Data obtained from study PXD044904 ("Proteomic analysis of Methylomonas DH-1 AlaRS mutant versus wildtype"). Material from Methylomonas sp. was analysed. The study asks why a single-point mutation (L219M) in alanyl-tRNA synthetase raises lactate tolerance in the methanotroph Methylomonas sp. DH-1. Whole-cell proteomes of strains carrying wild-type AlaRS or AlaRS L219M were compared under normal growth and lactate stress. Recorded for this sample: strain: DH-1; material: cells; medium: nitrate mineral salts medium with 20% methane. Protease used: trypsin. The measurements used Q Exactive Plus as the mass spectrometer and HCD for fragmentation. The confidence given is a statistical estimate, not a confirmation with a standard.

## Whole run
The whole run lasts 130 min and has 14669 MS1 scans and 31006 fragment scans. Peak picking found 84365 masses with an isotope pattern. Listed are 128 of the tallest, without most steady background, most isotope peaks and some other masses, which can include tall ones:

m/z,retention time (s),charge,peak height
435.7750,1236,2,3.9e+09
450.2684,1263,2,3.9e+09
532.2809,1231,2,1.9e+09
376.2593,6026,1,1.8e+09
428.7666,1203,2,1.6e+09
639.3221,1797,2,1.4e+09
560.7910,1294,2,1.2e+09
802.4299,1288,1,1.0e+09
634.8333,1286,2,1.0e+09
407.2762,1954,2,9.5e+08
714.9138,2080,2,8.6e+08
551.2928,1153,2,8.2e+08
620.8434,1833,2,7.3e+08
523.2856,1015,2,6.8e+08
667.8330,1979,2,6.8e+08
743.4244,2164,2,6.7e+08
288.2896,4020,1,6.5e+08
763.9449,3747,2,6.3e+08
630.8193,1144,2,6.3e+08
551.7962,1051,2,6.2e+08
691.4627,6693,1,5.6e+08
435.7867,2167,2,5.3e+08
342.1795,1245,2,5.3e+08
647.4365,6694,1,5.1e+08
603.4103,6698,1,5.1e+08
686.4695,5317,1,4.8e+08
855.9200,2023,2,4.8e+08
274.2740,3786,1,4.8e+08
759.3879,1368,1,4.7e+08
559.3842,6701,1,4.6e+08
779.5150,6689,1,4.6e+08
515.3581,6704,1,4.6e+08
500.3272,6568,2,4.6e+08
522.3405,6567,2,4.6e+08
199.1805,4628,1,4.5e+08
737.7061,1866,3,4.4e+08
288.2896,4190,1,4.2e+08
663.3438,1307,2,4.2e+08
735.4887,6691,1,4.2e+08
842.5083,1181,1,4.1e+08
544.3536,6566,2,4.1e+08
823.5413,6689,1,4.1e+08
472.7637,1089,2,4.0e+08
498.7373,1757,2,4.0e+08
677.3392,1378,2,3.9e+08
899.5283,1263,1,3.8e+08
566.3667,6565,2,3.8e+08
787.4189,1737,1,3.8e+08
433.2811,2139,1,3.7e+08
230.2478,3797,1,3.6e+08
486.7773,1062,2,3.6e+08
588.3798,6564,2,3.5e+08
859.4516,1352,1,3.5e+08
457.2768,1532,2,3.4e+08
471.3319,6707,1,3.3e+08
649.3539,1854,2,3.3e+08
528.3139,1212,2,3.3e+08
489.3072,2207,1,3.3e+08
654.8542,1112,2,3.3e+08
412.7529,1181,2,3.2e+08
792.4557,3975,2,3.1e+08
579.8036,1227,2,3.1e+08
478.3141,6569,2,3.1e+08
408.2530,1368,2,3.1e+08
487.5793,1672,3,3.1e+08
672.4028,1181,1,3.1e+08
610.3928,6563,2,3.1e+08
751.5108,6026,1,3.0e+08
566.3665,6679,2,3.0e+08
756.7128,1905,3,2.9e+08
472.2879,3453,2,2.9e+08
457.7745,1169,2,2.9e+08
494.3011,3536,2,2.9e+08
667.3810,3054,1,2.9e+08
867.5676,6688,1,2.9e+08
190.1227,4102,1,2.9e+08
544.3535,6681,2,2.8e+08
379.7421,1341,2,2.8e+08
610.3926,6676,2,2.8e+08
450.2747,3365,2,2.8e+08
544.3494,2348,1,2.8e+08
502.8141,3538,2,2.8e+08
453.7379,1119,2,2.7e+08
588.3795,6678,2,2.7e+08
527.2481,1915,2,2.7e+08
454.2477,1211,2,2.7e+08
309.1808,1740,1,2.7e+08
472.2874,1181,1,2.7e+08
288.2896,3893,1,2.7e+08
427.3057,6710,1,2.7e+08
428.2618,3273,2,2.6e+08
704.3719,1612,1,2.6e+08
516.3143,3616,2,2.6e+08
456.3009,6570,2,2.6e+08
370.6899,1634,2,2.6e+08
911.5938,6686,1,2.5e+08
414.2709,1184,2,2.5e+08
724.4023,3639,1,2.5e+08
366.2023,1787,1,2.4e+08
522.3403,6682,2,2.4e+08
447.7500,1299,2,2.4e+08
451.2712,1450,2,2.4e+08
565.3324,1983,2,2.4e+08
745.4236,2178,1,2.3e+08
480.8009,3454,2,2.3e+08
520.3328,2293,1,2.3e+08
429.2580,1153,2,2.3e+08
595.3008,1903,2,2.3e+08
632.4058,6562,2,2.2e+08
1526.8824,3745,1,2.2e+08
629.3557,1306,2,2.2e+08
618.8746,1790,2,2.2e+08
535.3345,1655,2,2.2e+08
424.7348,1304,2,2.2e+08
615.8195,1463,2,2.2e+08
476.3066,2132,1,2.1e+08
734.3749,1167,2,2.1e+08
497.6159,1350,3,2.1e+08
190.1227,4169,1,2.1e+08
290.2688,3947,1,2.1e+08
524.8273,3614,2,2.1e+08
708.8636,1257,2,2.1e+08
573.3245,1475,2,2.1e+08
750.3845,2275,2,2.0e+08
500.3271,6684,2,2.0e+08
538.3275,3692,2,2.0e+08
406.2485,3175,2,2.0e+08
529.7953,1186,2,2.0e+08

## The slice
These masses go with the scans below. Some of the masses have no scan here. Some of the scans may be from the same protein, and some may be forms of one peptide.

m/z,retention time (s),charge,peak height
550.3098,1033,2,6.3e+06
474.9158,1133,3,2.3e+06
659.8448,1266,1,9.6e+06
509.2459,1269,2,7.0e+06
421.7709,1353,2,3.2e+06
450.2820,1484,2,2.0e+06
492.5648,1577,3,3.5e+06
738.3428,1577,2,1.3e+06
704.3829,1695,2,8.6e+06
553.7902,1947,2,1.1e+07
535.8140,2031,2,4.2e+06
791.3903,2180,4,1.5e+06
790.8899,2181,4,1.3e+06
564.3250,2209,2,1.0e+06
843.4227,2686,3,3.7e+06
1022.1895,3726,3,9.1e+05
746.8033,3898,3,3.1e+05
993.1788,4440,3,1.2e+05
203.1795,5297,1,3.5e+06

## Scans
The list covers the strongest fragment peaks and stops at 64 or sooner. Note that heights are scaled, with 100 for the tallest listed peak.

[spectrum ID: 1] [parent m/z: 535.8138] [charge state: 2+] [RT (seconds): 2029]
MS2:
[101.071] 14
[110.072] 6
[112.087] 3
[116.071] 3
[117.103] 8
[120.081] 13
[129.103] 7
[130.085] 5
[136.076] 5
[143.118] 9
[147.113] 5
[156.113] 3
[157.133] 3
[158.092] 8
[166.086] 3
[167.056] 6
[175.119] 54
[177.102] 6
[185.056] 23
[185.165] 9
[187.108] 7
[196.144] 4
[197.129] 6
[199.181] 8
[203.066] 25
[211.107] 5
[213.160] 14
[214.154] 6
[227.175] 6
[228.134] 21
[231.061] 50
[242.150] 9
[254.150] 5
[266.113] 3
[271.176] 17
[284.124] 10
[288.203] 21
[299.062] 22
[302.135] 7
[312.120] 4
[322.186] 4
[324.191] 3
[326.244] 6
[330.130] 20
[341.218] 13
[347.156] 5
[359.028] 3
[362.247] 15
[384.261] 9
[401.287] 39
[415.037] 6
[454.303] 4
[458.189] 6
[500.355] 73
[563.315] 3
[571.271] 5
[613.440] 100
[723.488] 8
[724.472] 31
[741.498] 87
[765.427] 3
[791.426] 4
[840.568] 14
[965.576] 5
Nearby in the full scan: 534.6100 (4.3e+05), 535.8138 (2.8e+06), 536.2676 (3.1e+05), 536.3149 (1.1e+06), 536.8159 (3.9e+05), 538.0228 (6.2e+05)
Fragment assignments:
101.071  imm(Q)
112.087  imm(R-NH3)
158.092  y1-NH3
175.119  y1
185.165  internal-LV-CO
199.181  internal-II-CO
203.066  a2
213.160  internal-LV
214.154  internal-QL-CO
227.175  internal-II
228.134  internal-VQ
231.061  b2
242.150  internal-QL
271.176  y2-NH3
288.203  y2
302.135  a3
312.120  b3-H2O
326.244  internal-LVI
330.130  b3
341.218  internal-VQL
384.261  y3-NH3
401.287  y3
454.303  internal-QLVI
458.189  b4
500.355  y4
571.271  b5
613.440  y5
724.472  y6-NH3
741.498  y6
840.568  y7
Putative IDs:
* DDVQLVIIR - near certain, 99%
Source protein: ATP phosphoribosyltransferase (hisG, A0A177MX08, Methylomonas koyamae)

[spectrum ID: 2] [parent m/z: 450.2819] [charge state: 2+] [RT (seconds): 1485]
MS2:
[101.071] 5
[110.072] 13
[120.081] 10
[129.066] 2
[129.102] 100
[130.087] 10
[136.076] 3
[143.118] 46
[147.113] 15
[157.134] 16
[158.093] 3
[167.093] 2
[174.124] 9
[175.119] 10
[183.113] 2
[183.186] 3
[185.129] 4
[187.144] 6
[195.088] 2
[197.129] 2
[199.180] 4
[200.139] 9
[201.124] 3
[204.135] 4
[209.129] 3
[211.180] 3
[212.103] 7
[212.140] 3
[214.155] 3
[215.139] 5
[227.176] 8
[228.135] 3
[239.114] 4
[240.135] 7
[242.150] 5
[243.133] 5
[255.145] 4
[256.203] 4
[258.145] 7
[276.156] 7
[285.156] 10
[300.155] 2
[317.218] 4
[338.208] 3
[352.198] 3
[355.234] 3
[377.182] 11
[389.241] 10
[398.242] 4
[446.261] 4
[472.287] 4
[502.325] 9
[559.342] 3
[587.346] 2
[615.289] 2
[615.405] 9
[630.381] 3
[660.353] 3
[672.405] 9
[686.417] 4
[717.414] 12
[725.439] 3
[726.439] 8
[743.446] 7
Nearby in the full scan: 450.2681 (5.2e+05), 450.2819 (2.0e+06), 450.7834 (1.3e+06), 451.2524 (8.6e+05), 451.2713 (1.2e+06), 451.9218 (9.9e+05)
Fragment assignments:
101.071  imm(Q)
129.102  a1
130.087  y1-NH3
147.113  y1
258.145  y2-H2O
276.156  y2
285.156  b2
355.234  internal-QIL
389.241  y3
398.242  b3
502.325  y4
615.405  y5
726.439  y6-NH3
Putative IDs:
* [+57.0215]-VQILLEK - likely, 75%
* none of these - long shot, 25%
Source protein: Exodeoxyribonuclease 7 small subunit (xseB, A0A177LXC5, Methylomonas methanica), if the peptide is right

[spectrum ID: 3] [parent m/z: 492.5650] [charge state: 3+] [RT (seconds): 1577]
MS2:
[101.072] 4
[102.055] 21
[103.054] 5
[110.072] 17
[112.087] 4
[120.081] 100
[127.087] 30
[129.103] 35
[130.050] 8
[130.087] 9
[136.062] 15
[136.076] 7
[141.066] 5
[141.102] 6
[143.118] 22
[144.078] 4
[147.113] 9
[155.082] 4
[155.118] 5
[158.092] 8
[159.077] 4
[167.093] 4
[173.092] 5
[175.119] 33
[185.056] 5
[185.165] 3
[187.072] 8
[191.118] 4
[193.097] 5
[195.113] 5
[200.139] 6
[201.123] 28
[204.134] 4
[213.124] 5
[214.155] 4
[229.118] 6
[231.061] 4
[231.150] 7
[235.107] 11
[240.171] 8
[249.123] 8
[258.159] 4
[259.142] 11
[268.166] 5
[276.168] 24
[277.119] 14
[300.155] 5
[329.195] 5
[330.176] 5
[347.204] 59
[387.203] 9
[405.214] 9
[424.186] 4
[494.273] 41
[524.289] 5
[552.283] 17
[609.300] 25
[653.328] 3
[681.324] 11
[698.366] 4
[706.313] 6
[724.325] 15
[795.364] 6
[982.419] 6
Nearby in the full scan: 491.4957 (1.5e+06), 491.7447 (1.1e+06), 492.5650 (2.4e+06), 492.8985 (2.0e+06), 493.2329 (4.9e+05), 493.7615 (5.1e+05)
Fragment assignments:
102.055  imm(E)
112.087  imm(R-NH3)
120.081  imm(F)
155.082  internal-AT-H2O
158.092  y1-NH3
159.077  internal-AD-CO
173.092  internal-AT
175.119  y1
187.072  internal-AD
231.061  internal-DD
249.123  internal-FE-CO
258.159  b2-H2O
259.142  b2-NH3
276.168  b2
277.119  internal-FE
329.195  y3-H2O
330.176  y3-NH3
347.204  y3
387.203  b3-H2O
405.214  b3
424.186  internal-FEF
494.273  y4
524.289  a4
552.283  b4
609.300  y5
653.328  a5
681.324  b5
706.313  y6-H2O
724.325  y6
795.364  y7
982.419  b8
Putative IDs:
* KFEFEADDFATR - near certain, 99%
Source protein: Peptidase M48 (A1353_13790, A0A177MEZ1, Methylomonas methanica)

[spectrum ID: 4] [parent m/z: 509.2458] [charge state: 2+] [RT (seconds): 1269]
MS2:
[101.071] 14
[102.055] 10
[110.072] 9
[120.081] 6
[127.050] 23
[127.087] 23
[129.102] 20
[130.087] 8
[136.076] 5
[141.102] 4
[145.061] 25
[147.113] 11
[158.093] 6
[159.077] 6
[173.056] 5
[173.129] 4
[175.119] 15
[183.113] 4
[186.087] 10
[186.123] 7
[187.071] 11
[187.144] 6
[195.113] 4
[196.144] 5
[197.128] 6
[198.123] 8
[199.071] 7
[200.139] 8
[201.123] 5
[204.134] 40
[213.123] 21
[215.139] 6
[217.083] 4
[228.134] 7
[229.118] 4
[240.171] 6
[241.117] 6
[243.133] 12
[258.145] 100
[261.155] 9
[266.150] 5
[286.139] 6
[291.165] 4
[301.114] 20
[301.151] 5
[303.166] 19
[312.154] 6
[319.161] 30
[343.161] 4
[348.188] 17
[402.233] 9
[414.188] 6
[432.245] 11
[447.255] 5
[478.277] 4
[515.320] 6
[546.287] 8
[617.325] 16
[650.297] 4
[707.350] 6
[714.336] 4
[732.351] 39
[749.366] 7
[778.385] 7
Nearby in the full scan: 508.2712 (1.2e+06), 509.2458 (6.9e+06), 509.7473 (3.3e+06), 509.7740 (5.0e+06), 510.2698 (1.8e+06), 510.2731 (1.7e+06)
Fragment assignments:
129.102  y1-H2O
130.087  y1-NH3
145.061  a1
147.113  y1
158.093  internal-AN-CO
159.077  internal-DA-CO
173.056  b1
186.087  internal-AN
186.123  y2-H2O
187.071  internal-DA
200.139  internal-NL-CO
201.123  internal-LD-CO
204.134  y2
228.134  internal-NL
229.118  internal-LD
258.145  a2
286.139  b2
301.114  internal-DAN
301.151  y3-H2O
319.161  y3
343.161  internal-NLD
432.245  y4
546.287  y5
617.325  y6
714.336  y7-H2O
732.351  y7
Putative IDs:
* [+57.0215]-DLDANLDGK - likely, 80%
* D[+57.0215]LDANLDGK - long shot, 5%
The fragments leave the site open.
Source protein: Haemolysin-type calcium binding-related domain-containing protein (A1356_01075, A0AA91I5A1, Methylomonas koyamae)

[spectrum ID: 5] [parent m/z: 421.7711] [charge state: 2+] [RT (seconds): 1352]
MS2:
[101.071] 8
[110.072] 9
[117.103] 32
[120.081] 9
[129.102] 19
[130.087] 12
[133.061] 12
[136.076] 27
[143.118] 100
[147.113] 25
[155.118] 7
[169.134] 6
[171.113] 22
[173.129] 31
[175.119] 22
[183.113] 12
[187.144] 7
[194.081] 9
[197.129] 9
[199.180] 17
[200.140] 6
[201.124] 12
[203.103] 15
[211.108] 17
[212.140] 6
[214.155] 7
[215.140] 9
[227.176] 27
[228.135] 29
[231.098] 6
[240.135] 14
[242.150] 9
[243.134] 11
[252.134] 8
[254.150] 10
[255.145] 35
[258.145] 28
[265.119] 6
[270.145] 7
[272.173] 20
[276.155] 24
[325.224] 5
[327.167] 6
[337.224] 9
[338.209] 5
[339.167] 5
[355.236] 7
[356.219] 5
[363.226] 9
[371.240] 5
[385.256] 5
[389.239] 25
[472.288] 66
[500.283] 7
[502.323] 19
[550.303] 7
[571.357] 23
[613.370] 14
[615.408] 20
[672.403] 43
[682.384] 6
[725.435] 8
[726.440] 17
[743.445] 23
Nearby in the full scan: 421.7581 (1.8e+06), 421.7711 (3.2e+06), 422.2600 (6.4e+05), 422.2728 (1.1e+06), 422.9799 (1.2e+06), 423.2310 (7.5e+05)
Fragment assignments:
101.071  imm(Q)
129.102  y1-H2O
130.087  y1-NH3
147.113  y1
200.140  a2
211.108  b2-NH3
228.135  b2
258.145  y2-H2O
276.155  y2
338.209  internal-LLE-H2O
355.236  internal-QIL
356.219  internal-LLE
389.239  y3
502.323  y4
615.408  y5
726.440  y6-NH3
Putative IDs:
* VQILLEK - very likely, 90%
Source protein: Exodeoxyribonuclease 7 small subunit (xseB, A0A177LXC5, Methylomonas methanica)

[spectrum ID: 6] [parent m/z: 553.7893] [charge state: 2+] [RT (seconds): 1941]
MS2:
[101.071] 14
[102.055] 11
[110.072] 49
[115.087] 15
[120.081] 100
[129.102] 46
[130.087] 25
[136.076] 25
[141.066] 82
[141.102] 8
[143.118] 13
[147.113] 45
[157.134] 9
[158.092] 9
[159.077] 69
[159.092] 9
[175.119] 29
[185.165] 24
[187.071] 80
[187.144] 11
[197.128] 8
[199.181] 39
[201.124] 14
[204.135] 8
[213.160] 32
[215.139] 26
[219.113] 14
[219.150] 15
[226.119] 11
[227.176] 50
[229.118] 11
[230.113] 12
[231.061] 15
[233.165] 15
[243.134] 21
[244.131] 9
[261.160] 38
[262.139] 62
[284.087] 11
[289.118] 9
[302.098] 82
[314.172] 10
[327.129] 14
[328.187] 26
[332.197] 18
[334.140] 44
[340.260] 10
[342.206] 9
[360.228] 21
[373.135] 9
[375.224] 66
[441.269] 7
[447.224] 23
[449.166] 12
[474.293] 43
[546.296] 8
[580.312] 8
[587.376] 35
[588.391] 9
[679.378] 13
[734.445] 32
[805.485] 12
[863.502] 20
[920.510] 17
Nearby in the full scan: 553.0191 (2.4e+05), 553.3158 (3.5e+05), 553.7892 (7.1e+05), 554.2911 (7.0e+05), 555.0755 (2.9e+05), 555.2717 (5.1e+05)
Fragment assignments:
120.081  imm(F)
129.102  y1-H2O
130.087  y1-NH3
147.113  y1
159.077  a2
185.165  internal-LV-CO
187.071  b2
201.124  internal-LD-CO
213.160  internal-LV
219.113  internal-AF
229.118  internal-LD
231.061  internal-DD
233.165  internal-FL-CO
244.131  y2-H2O
261.160  internal-FL
262.139  y2
284.087  b3-H2O
302.098  b3
328.187  internal-VLD
332.197  internal-AFL
334.140  internal-DAF
360.228  internal-FLV
373.135  b4
375.224  y3
441.269  internal-LVLD
447.224  internal-DAFL
449.166  internal-DDAF
474.293  y4
587.376  y5
734.445  y6
805.485  y7
920.510  y8
Putative IDs:
* ADDAFLVLDK - near certain, 99%
Source protein: Haemolysin-type calcium binding-related domain-containing protein (A1356_01075, A0AA91I5A1, Methylomonas koyamae)

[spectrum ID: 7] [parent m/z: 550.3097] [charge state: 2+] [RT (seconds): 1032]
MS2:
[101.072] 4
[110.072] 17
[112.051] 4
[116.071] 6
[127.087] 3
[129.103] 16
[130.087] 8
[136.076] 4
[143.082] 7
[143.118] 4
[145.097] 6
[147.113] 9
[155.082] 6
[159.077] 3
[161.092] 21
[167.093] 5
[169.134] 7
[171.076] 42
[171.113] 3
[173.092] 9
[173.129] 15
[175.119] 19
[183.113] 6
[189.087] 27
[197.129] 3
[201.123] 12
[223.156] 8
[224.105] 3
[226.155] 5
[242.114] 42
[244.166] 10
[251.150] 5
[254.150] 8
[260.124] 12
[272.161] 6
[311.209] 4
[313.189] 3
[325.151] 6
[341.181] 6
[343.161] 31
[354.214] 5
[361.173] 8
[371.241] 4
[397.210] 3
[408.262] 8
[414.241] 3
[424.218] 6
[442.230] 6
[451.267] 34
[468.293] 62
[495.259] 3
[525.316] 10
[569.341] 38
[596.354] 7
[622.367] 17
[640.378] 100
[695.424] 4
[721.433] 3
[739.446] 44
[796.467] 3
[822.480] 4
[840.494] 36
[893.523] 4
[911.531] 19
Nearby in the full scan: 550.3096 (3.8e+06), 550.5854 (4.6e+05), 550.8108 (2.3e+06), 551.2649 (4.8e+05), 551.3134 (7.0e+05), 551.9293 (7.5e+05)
Fragment assignments:
143.118  internal-VA-CO
145.097  internal-AT-CO
155.082  internal-AT-H2O
159.077  internal-SA
161.092  a2
169.134  internal-PV-CO
171.076  b2-H2O
171.113  internal-VA
173.092  internal-AT
173.129  internal-TV-CO
175.119  y1
183.113  internal-TV-H2O
189.087  b2
197.129  internal-PV
201.123  internal-TV
242.114  b3-H2O
254.150  internal-ATV-H2O
260.124  b3
272.161  internal-ATV
343.161  b4-H2O
354.214  y3-NH3
361.173  b4
371.241  y3
442.230  b5-H2O
451.267  y4-NH3
468.293  y4
569.341  y5
622.367  y6-H2O
640.378  y6
721.433  y7-H2O
739.446  y7
822.480  y8-H2O
840.494  y8
893.523  y9-H2O
911.531  y9
Putative IDs:
* TSATVATPPVR - near certain, 99%
Source protein: Haemolysin-type calcium binding-related domain-containing protein (A1356_01075, A0AA91I5A1, Methylomonas koyamae)

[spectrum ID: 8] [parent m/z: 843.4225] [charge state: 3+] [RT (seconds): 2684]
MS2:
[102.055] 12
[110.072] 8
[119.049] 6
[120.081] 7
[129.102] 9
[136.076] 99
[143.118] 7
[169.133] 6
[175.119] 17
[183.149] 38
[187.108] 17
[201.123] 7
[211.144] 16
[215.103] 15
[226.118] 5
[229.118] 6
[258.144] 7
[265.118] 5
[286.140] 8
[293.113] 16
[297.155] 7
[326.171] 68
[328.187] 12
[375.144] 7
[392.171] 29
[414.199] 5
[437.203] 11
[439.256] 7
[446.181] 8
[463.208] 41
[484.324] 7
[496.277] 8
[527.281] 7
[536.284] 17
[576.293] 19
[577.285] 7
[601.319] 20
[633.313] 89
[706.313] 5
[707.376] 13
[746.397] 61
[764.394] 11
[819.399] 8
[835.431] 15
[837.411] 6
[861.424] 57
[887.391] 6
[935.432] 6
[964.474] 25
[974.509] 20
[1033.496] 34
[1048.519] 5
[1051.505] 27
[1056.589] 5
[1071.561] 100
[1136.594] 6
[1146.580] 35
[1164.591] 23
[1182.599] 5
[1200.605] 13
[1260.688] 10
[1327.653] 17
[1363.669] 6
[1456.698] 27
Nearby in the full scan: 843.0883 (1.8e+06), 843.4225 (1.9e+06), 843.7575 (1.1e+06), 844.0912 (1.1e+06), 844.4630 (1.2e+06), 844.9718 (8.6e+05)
Fragment assignments:
102.055  imm(E)
110.072  imm(H)
136.076  imm(Y)
175.119  y1
183.149  internal-PL-CO
187.108  a2
201.123  internal-SL
211.144  internal-PL
215.103  b2
229.118  internal-LD
265.118  internal-YE-CO
286.140  internal-DLG
293.113  internal-YE
326.171  internal-PLD
328.187  b3
375.144  y3-NH3
392.171  y3
439.256  internal-PLDL
446.181  y4-NH3
463.208  y4
496.277  internal-PLDLG
527.281  y10-H2O 2+
536.284  y10 2+
576.293  y5
633.313  y6
707.376  b6
746.397  y7
764.394  b7
835.431  b8
837.411  prec-NH3 3+
861.424  y8
964.474  b9
974.509  y9
1033.496  b10-H2O
1051.505  b10
1071.561  y10
1136.594  a11
1146.580  b11-H2O
1164.591  b11
1182.599  y11-H2O
1200.605  y11
1327.653  b12
1363.669  y12
1456.698  b13
Putative IDs:
* DVLLEHGAESLYEPLDLGIAGC[+57.0215]R via the M+1 peak - near certain, 99%
Source protein: ATP phosphoribosyltransferase (hisG, A0A177MX08, Methylomonas koyamae)

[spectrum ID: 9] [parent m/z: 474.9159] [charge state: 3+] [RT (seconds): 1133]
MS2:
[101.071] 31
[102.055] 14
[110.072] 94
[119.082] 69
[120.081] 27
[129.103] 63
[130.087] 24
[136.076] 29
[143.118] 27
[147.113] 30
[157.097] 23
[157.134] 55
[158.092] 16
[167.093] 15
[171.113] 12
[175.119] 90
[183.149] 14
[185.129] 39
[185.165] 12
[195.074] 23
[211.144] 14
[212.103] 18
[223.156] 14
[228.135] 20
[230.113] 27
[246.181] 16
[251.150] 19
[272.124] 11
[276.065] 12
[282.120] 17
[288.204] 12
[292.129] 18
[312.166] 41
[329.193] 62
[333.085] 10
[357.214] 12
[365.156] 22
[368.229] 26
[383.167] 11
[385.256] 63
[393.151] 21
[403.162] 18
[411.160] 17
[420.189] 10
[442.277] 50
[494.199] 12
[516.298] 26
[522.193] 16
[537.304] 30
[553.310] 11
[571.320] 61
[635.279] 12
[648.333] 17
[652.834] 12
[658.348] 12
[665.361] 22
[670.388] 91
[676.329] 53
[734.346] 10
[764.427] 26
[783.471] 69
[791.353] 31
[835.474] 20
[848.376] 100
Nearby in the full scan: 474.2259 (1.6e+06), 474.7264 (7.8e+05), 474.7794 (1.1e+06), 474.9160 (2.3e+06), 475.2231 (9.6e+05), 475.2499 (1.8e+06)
Fragment assignments:
101.071  imm(Q)
102.055  imm(E)
110.072  imm(H)
158.092  y1-NH3
175.119  y1
212.103  b2-H2O
230.113  b2
282.120  internal-SGH
312.166  y3-NH3
329.193  y3
411.160  internal-ESGH
442.277  y4
553.310  y5-H2O
571.320  y5
652.834  y12-NH3 2+
670.388  y6
783.471  y7
Putative IDs:
* TQESGHLVELPGR - near certain, 99%
Source protein: DUF1614 domain-containing protein (A1356_14150, A0AA91DBH8, Methylomonas koyamae)

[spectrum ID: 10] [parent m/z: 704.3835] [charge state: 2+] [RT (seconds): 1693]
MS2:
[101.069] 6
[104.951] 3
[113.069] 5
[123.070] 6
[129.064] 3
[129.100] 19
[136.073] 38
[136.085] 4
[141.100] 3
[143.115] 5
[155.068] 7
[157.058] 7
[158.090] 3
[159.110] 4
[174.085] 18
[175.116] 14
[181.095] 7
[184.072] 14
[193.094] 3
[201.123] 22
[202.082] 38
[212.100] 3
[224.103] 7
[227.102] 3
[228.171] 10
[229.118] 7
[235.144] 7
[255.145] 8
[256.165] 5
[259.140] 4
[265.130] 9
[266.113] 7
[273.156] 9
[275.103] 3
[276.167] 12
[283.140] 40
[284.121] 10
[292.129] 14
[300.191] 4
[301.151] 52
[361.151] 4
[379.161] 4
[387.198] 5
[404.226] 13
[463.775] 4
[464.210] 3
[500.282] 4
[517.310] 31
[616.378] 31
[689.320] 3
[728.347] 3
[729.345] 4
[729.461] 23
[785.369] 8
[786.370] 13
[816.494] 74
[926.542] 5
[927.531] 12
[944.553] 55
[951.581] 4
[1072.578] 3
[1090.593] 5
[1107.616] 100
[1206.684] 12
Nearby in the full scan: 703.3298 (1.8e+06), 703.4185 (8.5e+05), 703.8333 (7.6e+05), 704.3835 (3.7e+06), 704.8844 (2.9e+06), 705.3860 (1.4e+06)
Fragment assignments:
101.069  imm(Q)
136.073  imm(Y)
158.090  y1-NH3
174.085  a2
175.116  y1
184.072  b2-H2O
201.123  internal-SL
202.082  b2
259.140  y2-NH3
273.156  a3
276.167  y2
283.140  b3-H2O
284.121  b3-NH3
292.129  internal-YQ
300.191  internal-SLV
301.151  b3
361.151  internal-YQS-H2O
379.161  internal-YQS
387.198  y3-NH3
404.226  y3
463.775  y8-H2O 2+
464.210  b4
500.282  y4-NH3
517.310  y4
616.378  y5
729.461  y6
816.494  y7
926.542  y8-H2O
927.531  y8-NH3
944.553  y8
1090.593  y9-NH3
1107.616  y9
1206.684  y10
Putative IDs:
* NSVYQSLVLQTR - near certain, 99%
Source protein: Haemolysin-type calcium binding-related domain-containing protein (A1356_01075, A0AA91I5A1, Methylomonas koyamae)

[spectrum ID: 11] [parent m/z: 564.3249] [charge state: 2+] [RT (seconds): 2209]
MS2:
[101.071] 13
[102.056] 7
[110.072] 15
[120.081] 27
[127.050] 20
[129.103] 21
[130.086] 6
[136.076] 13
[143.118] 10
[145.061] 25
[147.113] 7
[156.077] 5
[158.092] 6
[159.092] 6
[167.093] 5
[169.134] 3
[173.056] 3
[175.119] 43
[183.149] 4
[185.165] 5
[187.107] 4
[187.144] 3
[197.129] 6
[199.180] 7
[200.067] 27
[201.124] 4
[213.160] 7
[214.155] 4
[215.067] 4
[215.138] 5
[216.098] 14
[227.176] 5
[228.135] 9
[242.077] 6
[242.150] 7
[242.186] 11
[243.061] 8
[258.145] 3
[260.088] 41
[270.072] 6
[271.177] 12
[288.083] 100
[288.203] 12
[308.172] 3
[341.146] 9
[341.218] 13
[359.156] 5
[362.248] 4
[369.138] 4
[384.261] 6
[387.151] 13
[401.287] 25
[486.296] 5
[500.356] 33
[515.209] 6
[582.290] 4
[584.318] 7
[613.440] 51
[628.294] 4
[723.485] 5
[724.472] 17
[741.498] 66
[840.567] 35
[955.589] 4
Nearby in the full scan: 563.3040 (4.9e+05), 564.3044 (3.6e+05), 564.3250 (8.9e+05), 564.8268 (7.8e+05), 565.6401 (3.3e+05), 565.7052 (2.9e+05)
Against scan 1, the neutral mass is about 57.02 Da heavier. Shared peaks include scan 1's y1, y2, y3, y4, y5, y6 and y7. Shifted by that mass: scan 1's b2 to 288.083, b3 to 387.151, b4 to 515.209, b5 to 628.294.
Fragment assignments:
101.071  imm(Q)
145.061  a1
158.092  y1-NH3
173.056  b1
175.119  y1
185.165  internal-LV-CO
199.180  internal-II-CO
213.160  internal-LV
214.155  internal-QL-CO
227.176  internal-II
228.135  internal-VQ
242.150  internal-QL
260.088  a2
270.072  b2-H2O
271.177  y2-NH3
288.083  b2
288.203  y2
341.218  internal-VQL
359.156  a3
369.138  b3-H2O
384.261  y3-NH3
387.151  b3
401.287  y3
500.356  y4
515.209  b4
613.440  y5
628.294  b5
724.472  y6-NH3
741.498  y6
840.567  y7
955.589  y8
Putative IDs:
* [+57.0215]-DDVQLVIIR - very likely, 85%
* none of these - long shot, 15%
Source protein: ATP phosphoribosyltransferase (hisG, A0A177MX08, Methylomonas koyamae)

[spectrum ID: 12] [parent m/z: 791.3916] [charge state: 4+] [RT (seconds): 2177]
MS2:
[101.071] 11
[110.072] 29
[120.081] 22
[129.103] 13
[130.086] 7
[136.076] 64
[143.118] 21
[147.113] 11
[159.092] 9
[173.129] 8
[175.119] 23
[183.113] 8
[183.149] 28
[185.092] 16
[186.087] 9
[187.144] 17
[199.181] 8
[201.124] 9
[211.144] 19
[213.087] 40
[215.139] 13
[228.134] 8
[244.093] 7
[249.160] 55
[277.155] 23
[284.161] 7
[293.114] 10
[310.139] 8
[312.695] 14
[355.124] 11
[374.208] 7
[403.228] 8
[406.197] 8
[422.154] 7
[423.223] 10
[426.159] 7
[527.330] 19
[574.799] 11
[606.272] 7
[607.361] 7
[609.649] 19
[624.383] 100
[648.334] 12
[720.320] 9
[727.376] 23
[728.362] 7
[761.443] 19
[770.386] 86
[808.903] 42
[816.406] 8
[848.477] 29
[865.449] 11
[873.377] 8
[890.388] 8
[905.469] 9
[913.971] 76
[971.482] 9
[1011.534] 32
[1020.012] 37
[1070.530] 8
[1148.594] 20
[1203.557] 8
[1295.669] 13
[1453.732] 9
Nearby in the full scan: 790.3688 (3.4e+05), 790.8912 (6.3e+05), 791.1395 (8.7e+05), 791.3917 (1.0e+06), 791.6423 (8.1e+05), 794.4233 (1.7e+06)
Fragment assignments:
110.072  imm(H)
120.081  imm(F)
136.076  imm(Y)
175.119  y1
183.149  internal-PL-CO
185.092  internal-PD-CO
186.087  internal-NA
187.144  internal-TL-CO
211.144  internal-PL
213.087  internal-PD
215.139  internal-TL
244.093  internal-EN
249.160  a2
277.155  b2
293.114  internal-YE
310.139  internal-PDP
312.695  y6 2+
374.208  internal-PLY
406.197  b3
422.154  internal-YEE
423.223  internal-PDPL
527.330  y5
574.799  y10 2+
607.361  y6-NH3
609.649  y16 3+
624.383  y6
648.334  y11 2+
720.320  b6
727.376  y13 2+
761.443  y7
808.903  y14 2+
848.477  y8
865.449  y15 2+
890.388  b8-H2O
913.971  y16 2+
971.482  y17 2+
1011.534  y9
1020.012  y18 2+
1070.530  y19 2+
1148.594  y10
1295.669  y11
1453.732  y13
Putative IDs:
* LYEENASTLTPDPLYSAFHYSHPPAAIR via the M+2 peak - near certain, 99%
Source protein: Peptidase M48 (A1353_13790, A0A177MEZ1, Methylomonas methanica)

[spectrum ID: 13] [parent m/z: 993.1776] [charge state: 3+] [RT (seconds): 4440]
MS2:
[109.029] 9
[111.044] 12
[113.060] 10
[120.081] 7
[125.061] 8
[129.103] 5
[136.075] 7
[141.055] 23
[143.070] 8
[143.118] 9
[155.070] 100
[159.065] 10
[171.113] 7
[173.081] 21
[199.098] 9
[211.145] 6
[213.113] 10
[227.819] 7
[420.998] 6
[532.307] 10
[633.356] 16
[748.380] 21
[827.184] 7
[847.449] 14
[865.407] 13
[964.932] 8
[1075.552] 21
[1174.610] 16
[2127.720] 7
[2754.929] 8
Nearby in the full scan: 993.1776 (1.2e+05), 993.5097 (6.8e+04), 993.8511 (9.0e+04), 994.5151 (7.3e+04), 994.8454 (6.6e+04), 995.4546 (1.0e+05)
Fragment assignments:
129.103  y1-H2O
136.075  imm(Y)
532.307  y5
633.356  y6
748.380  y7
847.449  y8
865.407  b8
1075.552  b10
1174.610  b11
Putative IDs:
* LYGSMELAPLVGLADC[+57.0215]IVDLVDTGNTLK - very likely, 90%
Source protein: ATP phosphoribosyltransferase (hisG, A0A177MX08, Methylomonas koyamae)

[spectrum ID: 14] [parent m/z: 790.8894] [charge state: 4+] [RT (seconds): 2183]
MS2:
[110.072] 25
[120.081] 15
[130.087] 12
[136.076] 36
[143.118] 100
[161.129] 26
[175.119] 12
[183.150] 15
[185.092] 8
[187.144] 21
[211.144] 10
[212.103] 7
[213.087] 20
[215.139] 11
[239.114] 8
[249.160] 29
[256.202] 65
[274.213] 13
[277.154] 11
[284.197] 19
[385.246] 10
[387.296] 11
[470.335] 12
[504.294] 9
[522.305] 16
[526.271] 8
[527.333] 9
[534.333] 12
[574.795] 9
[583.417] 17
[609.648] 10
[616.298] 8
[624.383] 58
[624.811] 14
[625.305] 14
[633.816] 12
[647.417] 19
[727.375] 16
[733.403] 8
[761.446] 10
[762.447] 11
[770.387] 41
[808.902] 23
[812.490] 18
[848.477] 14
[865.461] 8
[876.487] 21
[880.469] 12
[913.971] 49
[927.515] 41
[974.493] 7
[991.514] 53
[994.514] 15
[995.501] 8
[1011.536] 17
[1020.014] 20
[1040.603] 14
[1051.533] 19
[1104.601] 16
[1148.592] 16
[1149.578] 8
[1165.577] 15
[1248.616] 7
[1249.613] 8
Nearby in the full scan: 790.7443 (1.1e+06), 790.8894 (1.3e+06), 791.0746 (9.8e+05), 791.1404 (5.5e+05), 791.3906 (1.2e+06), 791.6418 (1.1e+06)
Fragment assignments:
110.072  imm(H)
120.081  imm(F)
136.076  imm(Y)
175.119  y1
249.160  a2
277.154  b2
527.333  y5
574.795  y10 2+
609.648  y16 3+
624.383  y6
727.375  y13 2+
761.446  y7
808.902  y14 2+
848.477  y8
913.971  y16 2+
994.514  y9-NH3
1011.536  y9
1020.014  y18 2+
1148.592  y10
Putative IDs:
* LYEENASTLTPDPLYSAFHYSHPPAAIR - very likely, 90%
Source protein: Peptidase M48 (A1353_13790, A0A177MEZ1, Methylomonas methanica)

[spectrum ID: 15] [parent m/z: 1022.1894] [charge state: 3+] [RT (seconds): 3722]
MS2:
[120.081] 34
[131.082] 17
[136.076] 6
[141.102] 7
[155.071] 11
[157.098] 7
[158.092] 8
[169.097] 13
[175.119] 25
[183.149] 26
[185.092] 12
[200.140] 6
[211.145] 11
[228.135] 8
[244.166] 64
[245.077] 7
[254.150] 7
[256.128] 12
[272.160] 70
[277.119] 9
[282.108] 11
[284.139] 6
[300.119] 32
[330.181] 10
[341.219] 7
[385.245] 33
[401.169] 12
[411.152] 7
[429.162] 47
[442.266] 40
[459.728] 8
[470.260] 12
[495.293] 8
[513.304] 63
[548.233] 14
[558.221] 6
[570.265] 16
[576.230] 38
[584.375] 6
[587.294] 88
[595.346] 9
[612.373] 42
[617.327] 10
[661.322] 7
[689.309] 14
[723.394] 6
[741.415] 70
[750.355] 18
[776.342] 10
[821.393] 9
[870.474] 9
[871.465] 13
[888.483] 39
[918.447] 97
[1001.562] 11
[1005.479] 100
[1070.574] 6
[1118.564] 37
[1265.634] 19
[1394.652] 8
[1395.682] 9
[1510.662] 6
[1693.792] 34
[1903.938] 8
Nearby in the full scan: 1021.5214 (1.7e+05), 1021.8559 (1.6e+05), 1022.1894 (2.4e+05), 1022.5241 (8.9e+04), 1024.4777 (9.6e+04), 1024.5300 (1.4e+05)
Fragment assignments: -
Putative IDs: unknown

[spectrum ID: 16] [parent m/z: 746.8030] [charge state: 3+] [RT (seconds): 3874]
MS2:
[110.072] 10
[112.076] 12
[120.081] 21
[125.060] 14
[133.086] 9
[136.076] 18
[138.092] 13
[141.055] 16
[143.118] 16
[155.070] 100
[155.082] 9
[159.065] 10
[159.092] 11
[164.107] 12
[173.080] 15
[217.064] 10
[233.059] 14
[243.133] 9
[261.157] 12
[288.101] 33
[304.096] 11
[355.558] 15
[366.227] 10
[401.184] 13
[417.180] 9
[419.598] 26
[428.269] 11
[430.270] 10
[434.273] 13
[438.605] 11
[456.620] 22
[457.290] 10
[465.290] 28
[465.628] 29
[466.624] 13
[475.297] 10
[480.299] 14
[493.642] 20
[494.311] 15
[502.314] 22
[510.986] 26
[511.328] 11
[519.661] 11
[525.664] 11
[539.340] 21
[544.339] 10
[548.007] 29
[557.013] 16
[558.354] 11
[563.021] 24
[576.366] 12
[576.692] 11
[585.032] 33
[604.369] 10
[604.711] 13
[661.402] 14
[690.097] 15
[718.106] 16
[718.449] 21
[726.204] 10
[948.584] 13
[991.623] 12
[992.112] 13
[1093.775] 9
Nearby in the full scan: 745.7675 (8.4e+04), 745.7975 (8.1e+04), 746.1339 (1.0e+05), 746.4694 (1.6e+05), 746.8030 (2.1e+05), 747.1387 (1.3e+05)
Fragment assignments: -
Putative IDs: unassigned

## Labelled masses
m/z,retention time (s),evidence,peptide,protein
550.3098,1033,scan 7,TSATVATPPVR,Haemolysin-type calcium binding-related domain-containing protein (A0AA91I5A1)
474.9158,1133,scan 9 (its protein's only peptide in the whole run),TQESGHLVELPGR,DUF1614 domain-containing protein (A0AA91DBH8) (rests on one peptide)
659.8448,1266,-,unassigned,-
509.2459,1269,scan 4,[+57.0215]-DLDANLDGK (site uncertain),Haemolysin-type calcium binding-related domain-containing protein (A0AA91I5A1)
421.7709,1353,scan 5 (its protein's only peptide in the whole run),VQILLEK,xseB (rests on one peptide)
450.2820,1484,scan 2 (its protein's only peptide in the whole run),[+57.0215]-VQILLEK (uncertain),"xseB, if the peptide is right (rests on one peptide)"
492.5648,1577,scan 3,KFEFEADDFATR,Peptidase M48 (A0A177MEZ1)
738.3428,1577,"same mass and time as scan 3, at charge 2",KFEFEADDFATR,Peptidase M48 (A0A177MEZ1)
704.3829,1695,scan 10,NSVYQSLVLQTR,Haemolysin-type calcium binding-related domain-containing protein (A0AA91I5A1)
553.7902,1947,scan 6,ADDAFLVLDK,Haemolysin-type calcium binding-related domain-containing protein (A0AA91I5A1)
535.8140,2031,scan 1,DDVQLVIIR,hisG
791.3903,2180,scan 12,LYEENASTLTPDPLYSAFHYSHPPAAIR via the M+2 peak,Peptidase M48 (A0A177MEZ1)
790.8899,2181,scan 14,LYEENASTLTPDPLYSAFHYSHPPAAIR,Peptidase M48 (A0A177MEZ1)
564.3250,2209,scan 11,[+57.0215]-DDVQLVIIR,hisG
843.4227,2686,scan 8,DVLLEHGAESLYEPLDLGIAGC[+57.0215]R via the M+1 peak,hisG
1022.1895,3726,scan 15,unassigned,-
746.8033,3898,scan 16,unassigned,-
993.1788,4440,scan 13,LYGSMELAPLVGLADC[+57.0215]IVDLVDTGNTLK,hisG
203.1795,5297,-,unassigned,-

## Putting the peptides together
- Scans 1, 8, 11 and 13: 3 peptides of ATP phosphoribosyltransferase (hisG, A0A177MX08, Methylomonas koyamae). These scans cover residues 43-51, 72-94 and 136-163 of its 208 residues.
- Scans 3, 12 and 14: 2 peptides of Peptidase M48 (A1353_13790, A0A177MEZ1, Methylomonas methanica). These scans cover residues 353-364 and 378-405 of its 416 residues.
- Scans 4, 6, 7 and 10: 4 peptides of Haemolysin-type calcium binding-related domain-containing protein (A1356_01075, A0AA91I5A1, Methylomonas koyamae). These scans cover residues 18-28, 70-79, 113-121 and 356-367 of its 513 residues.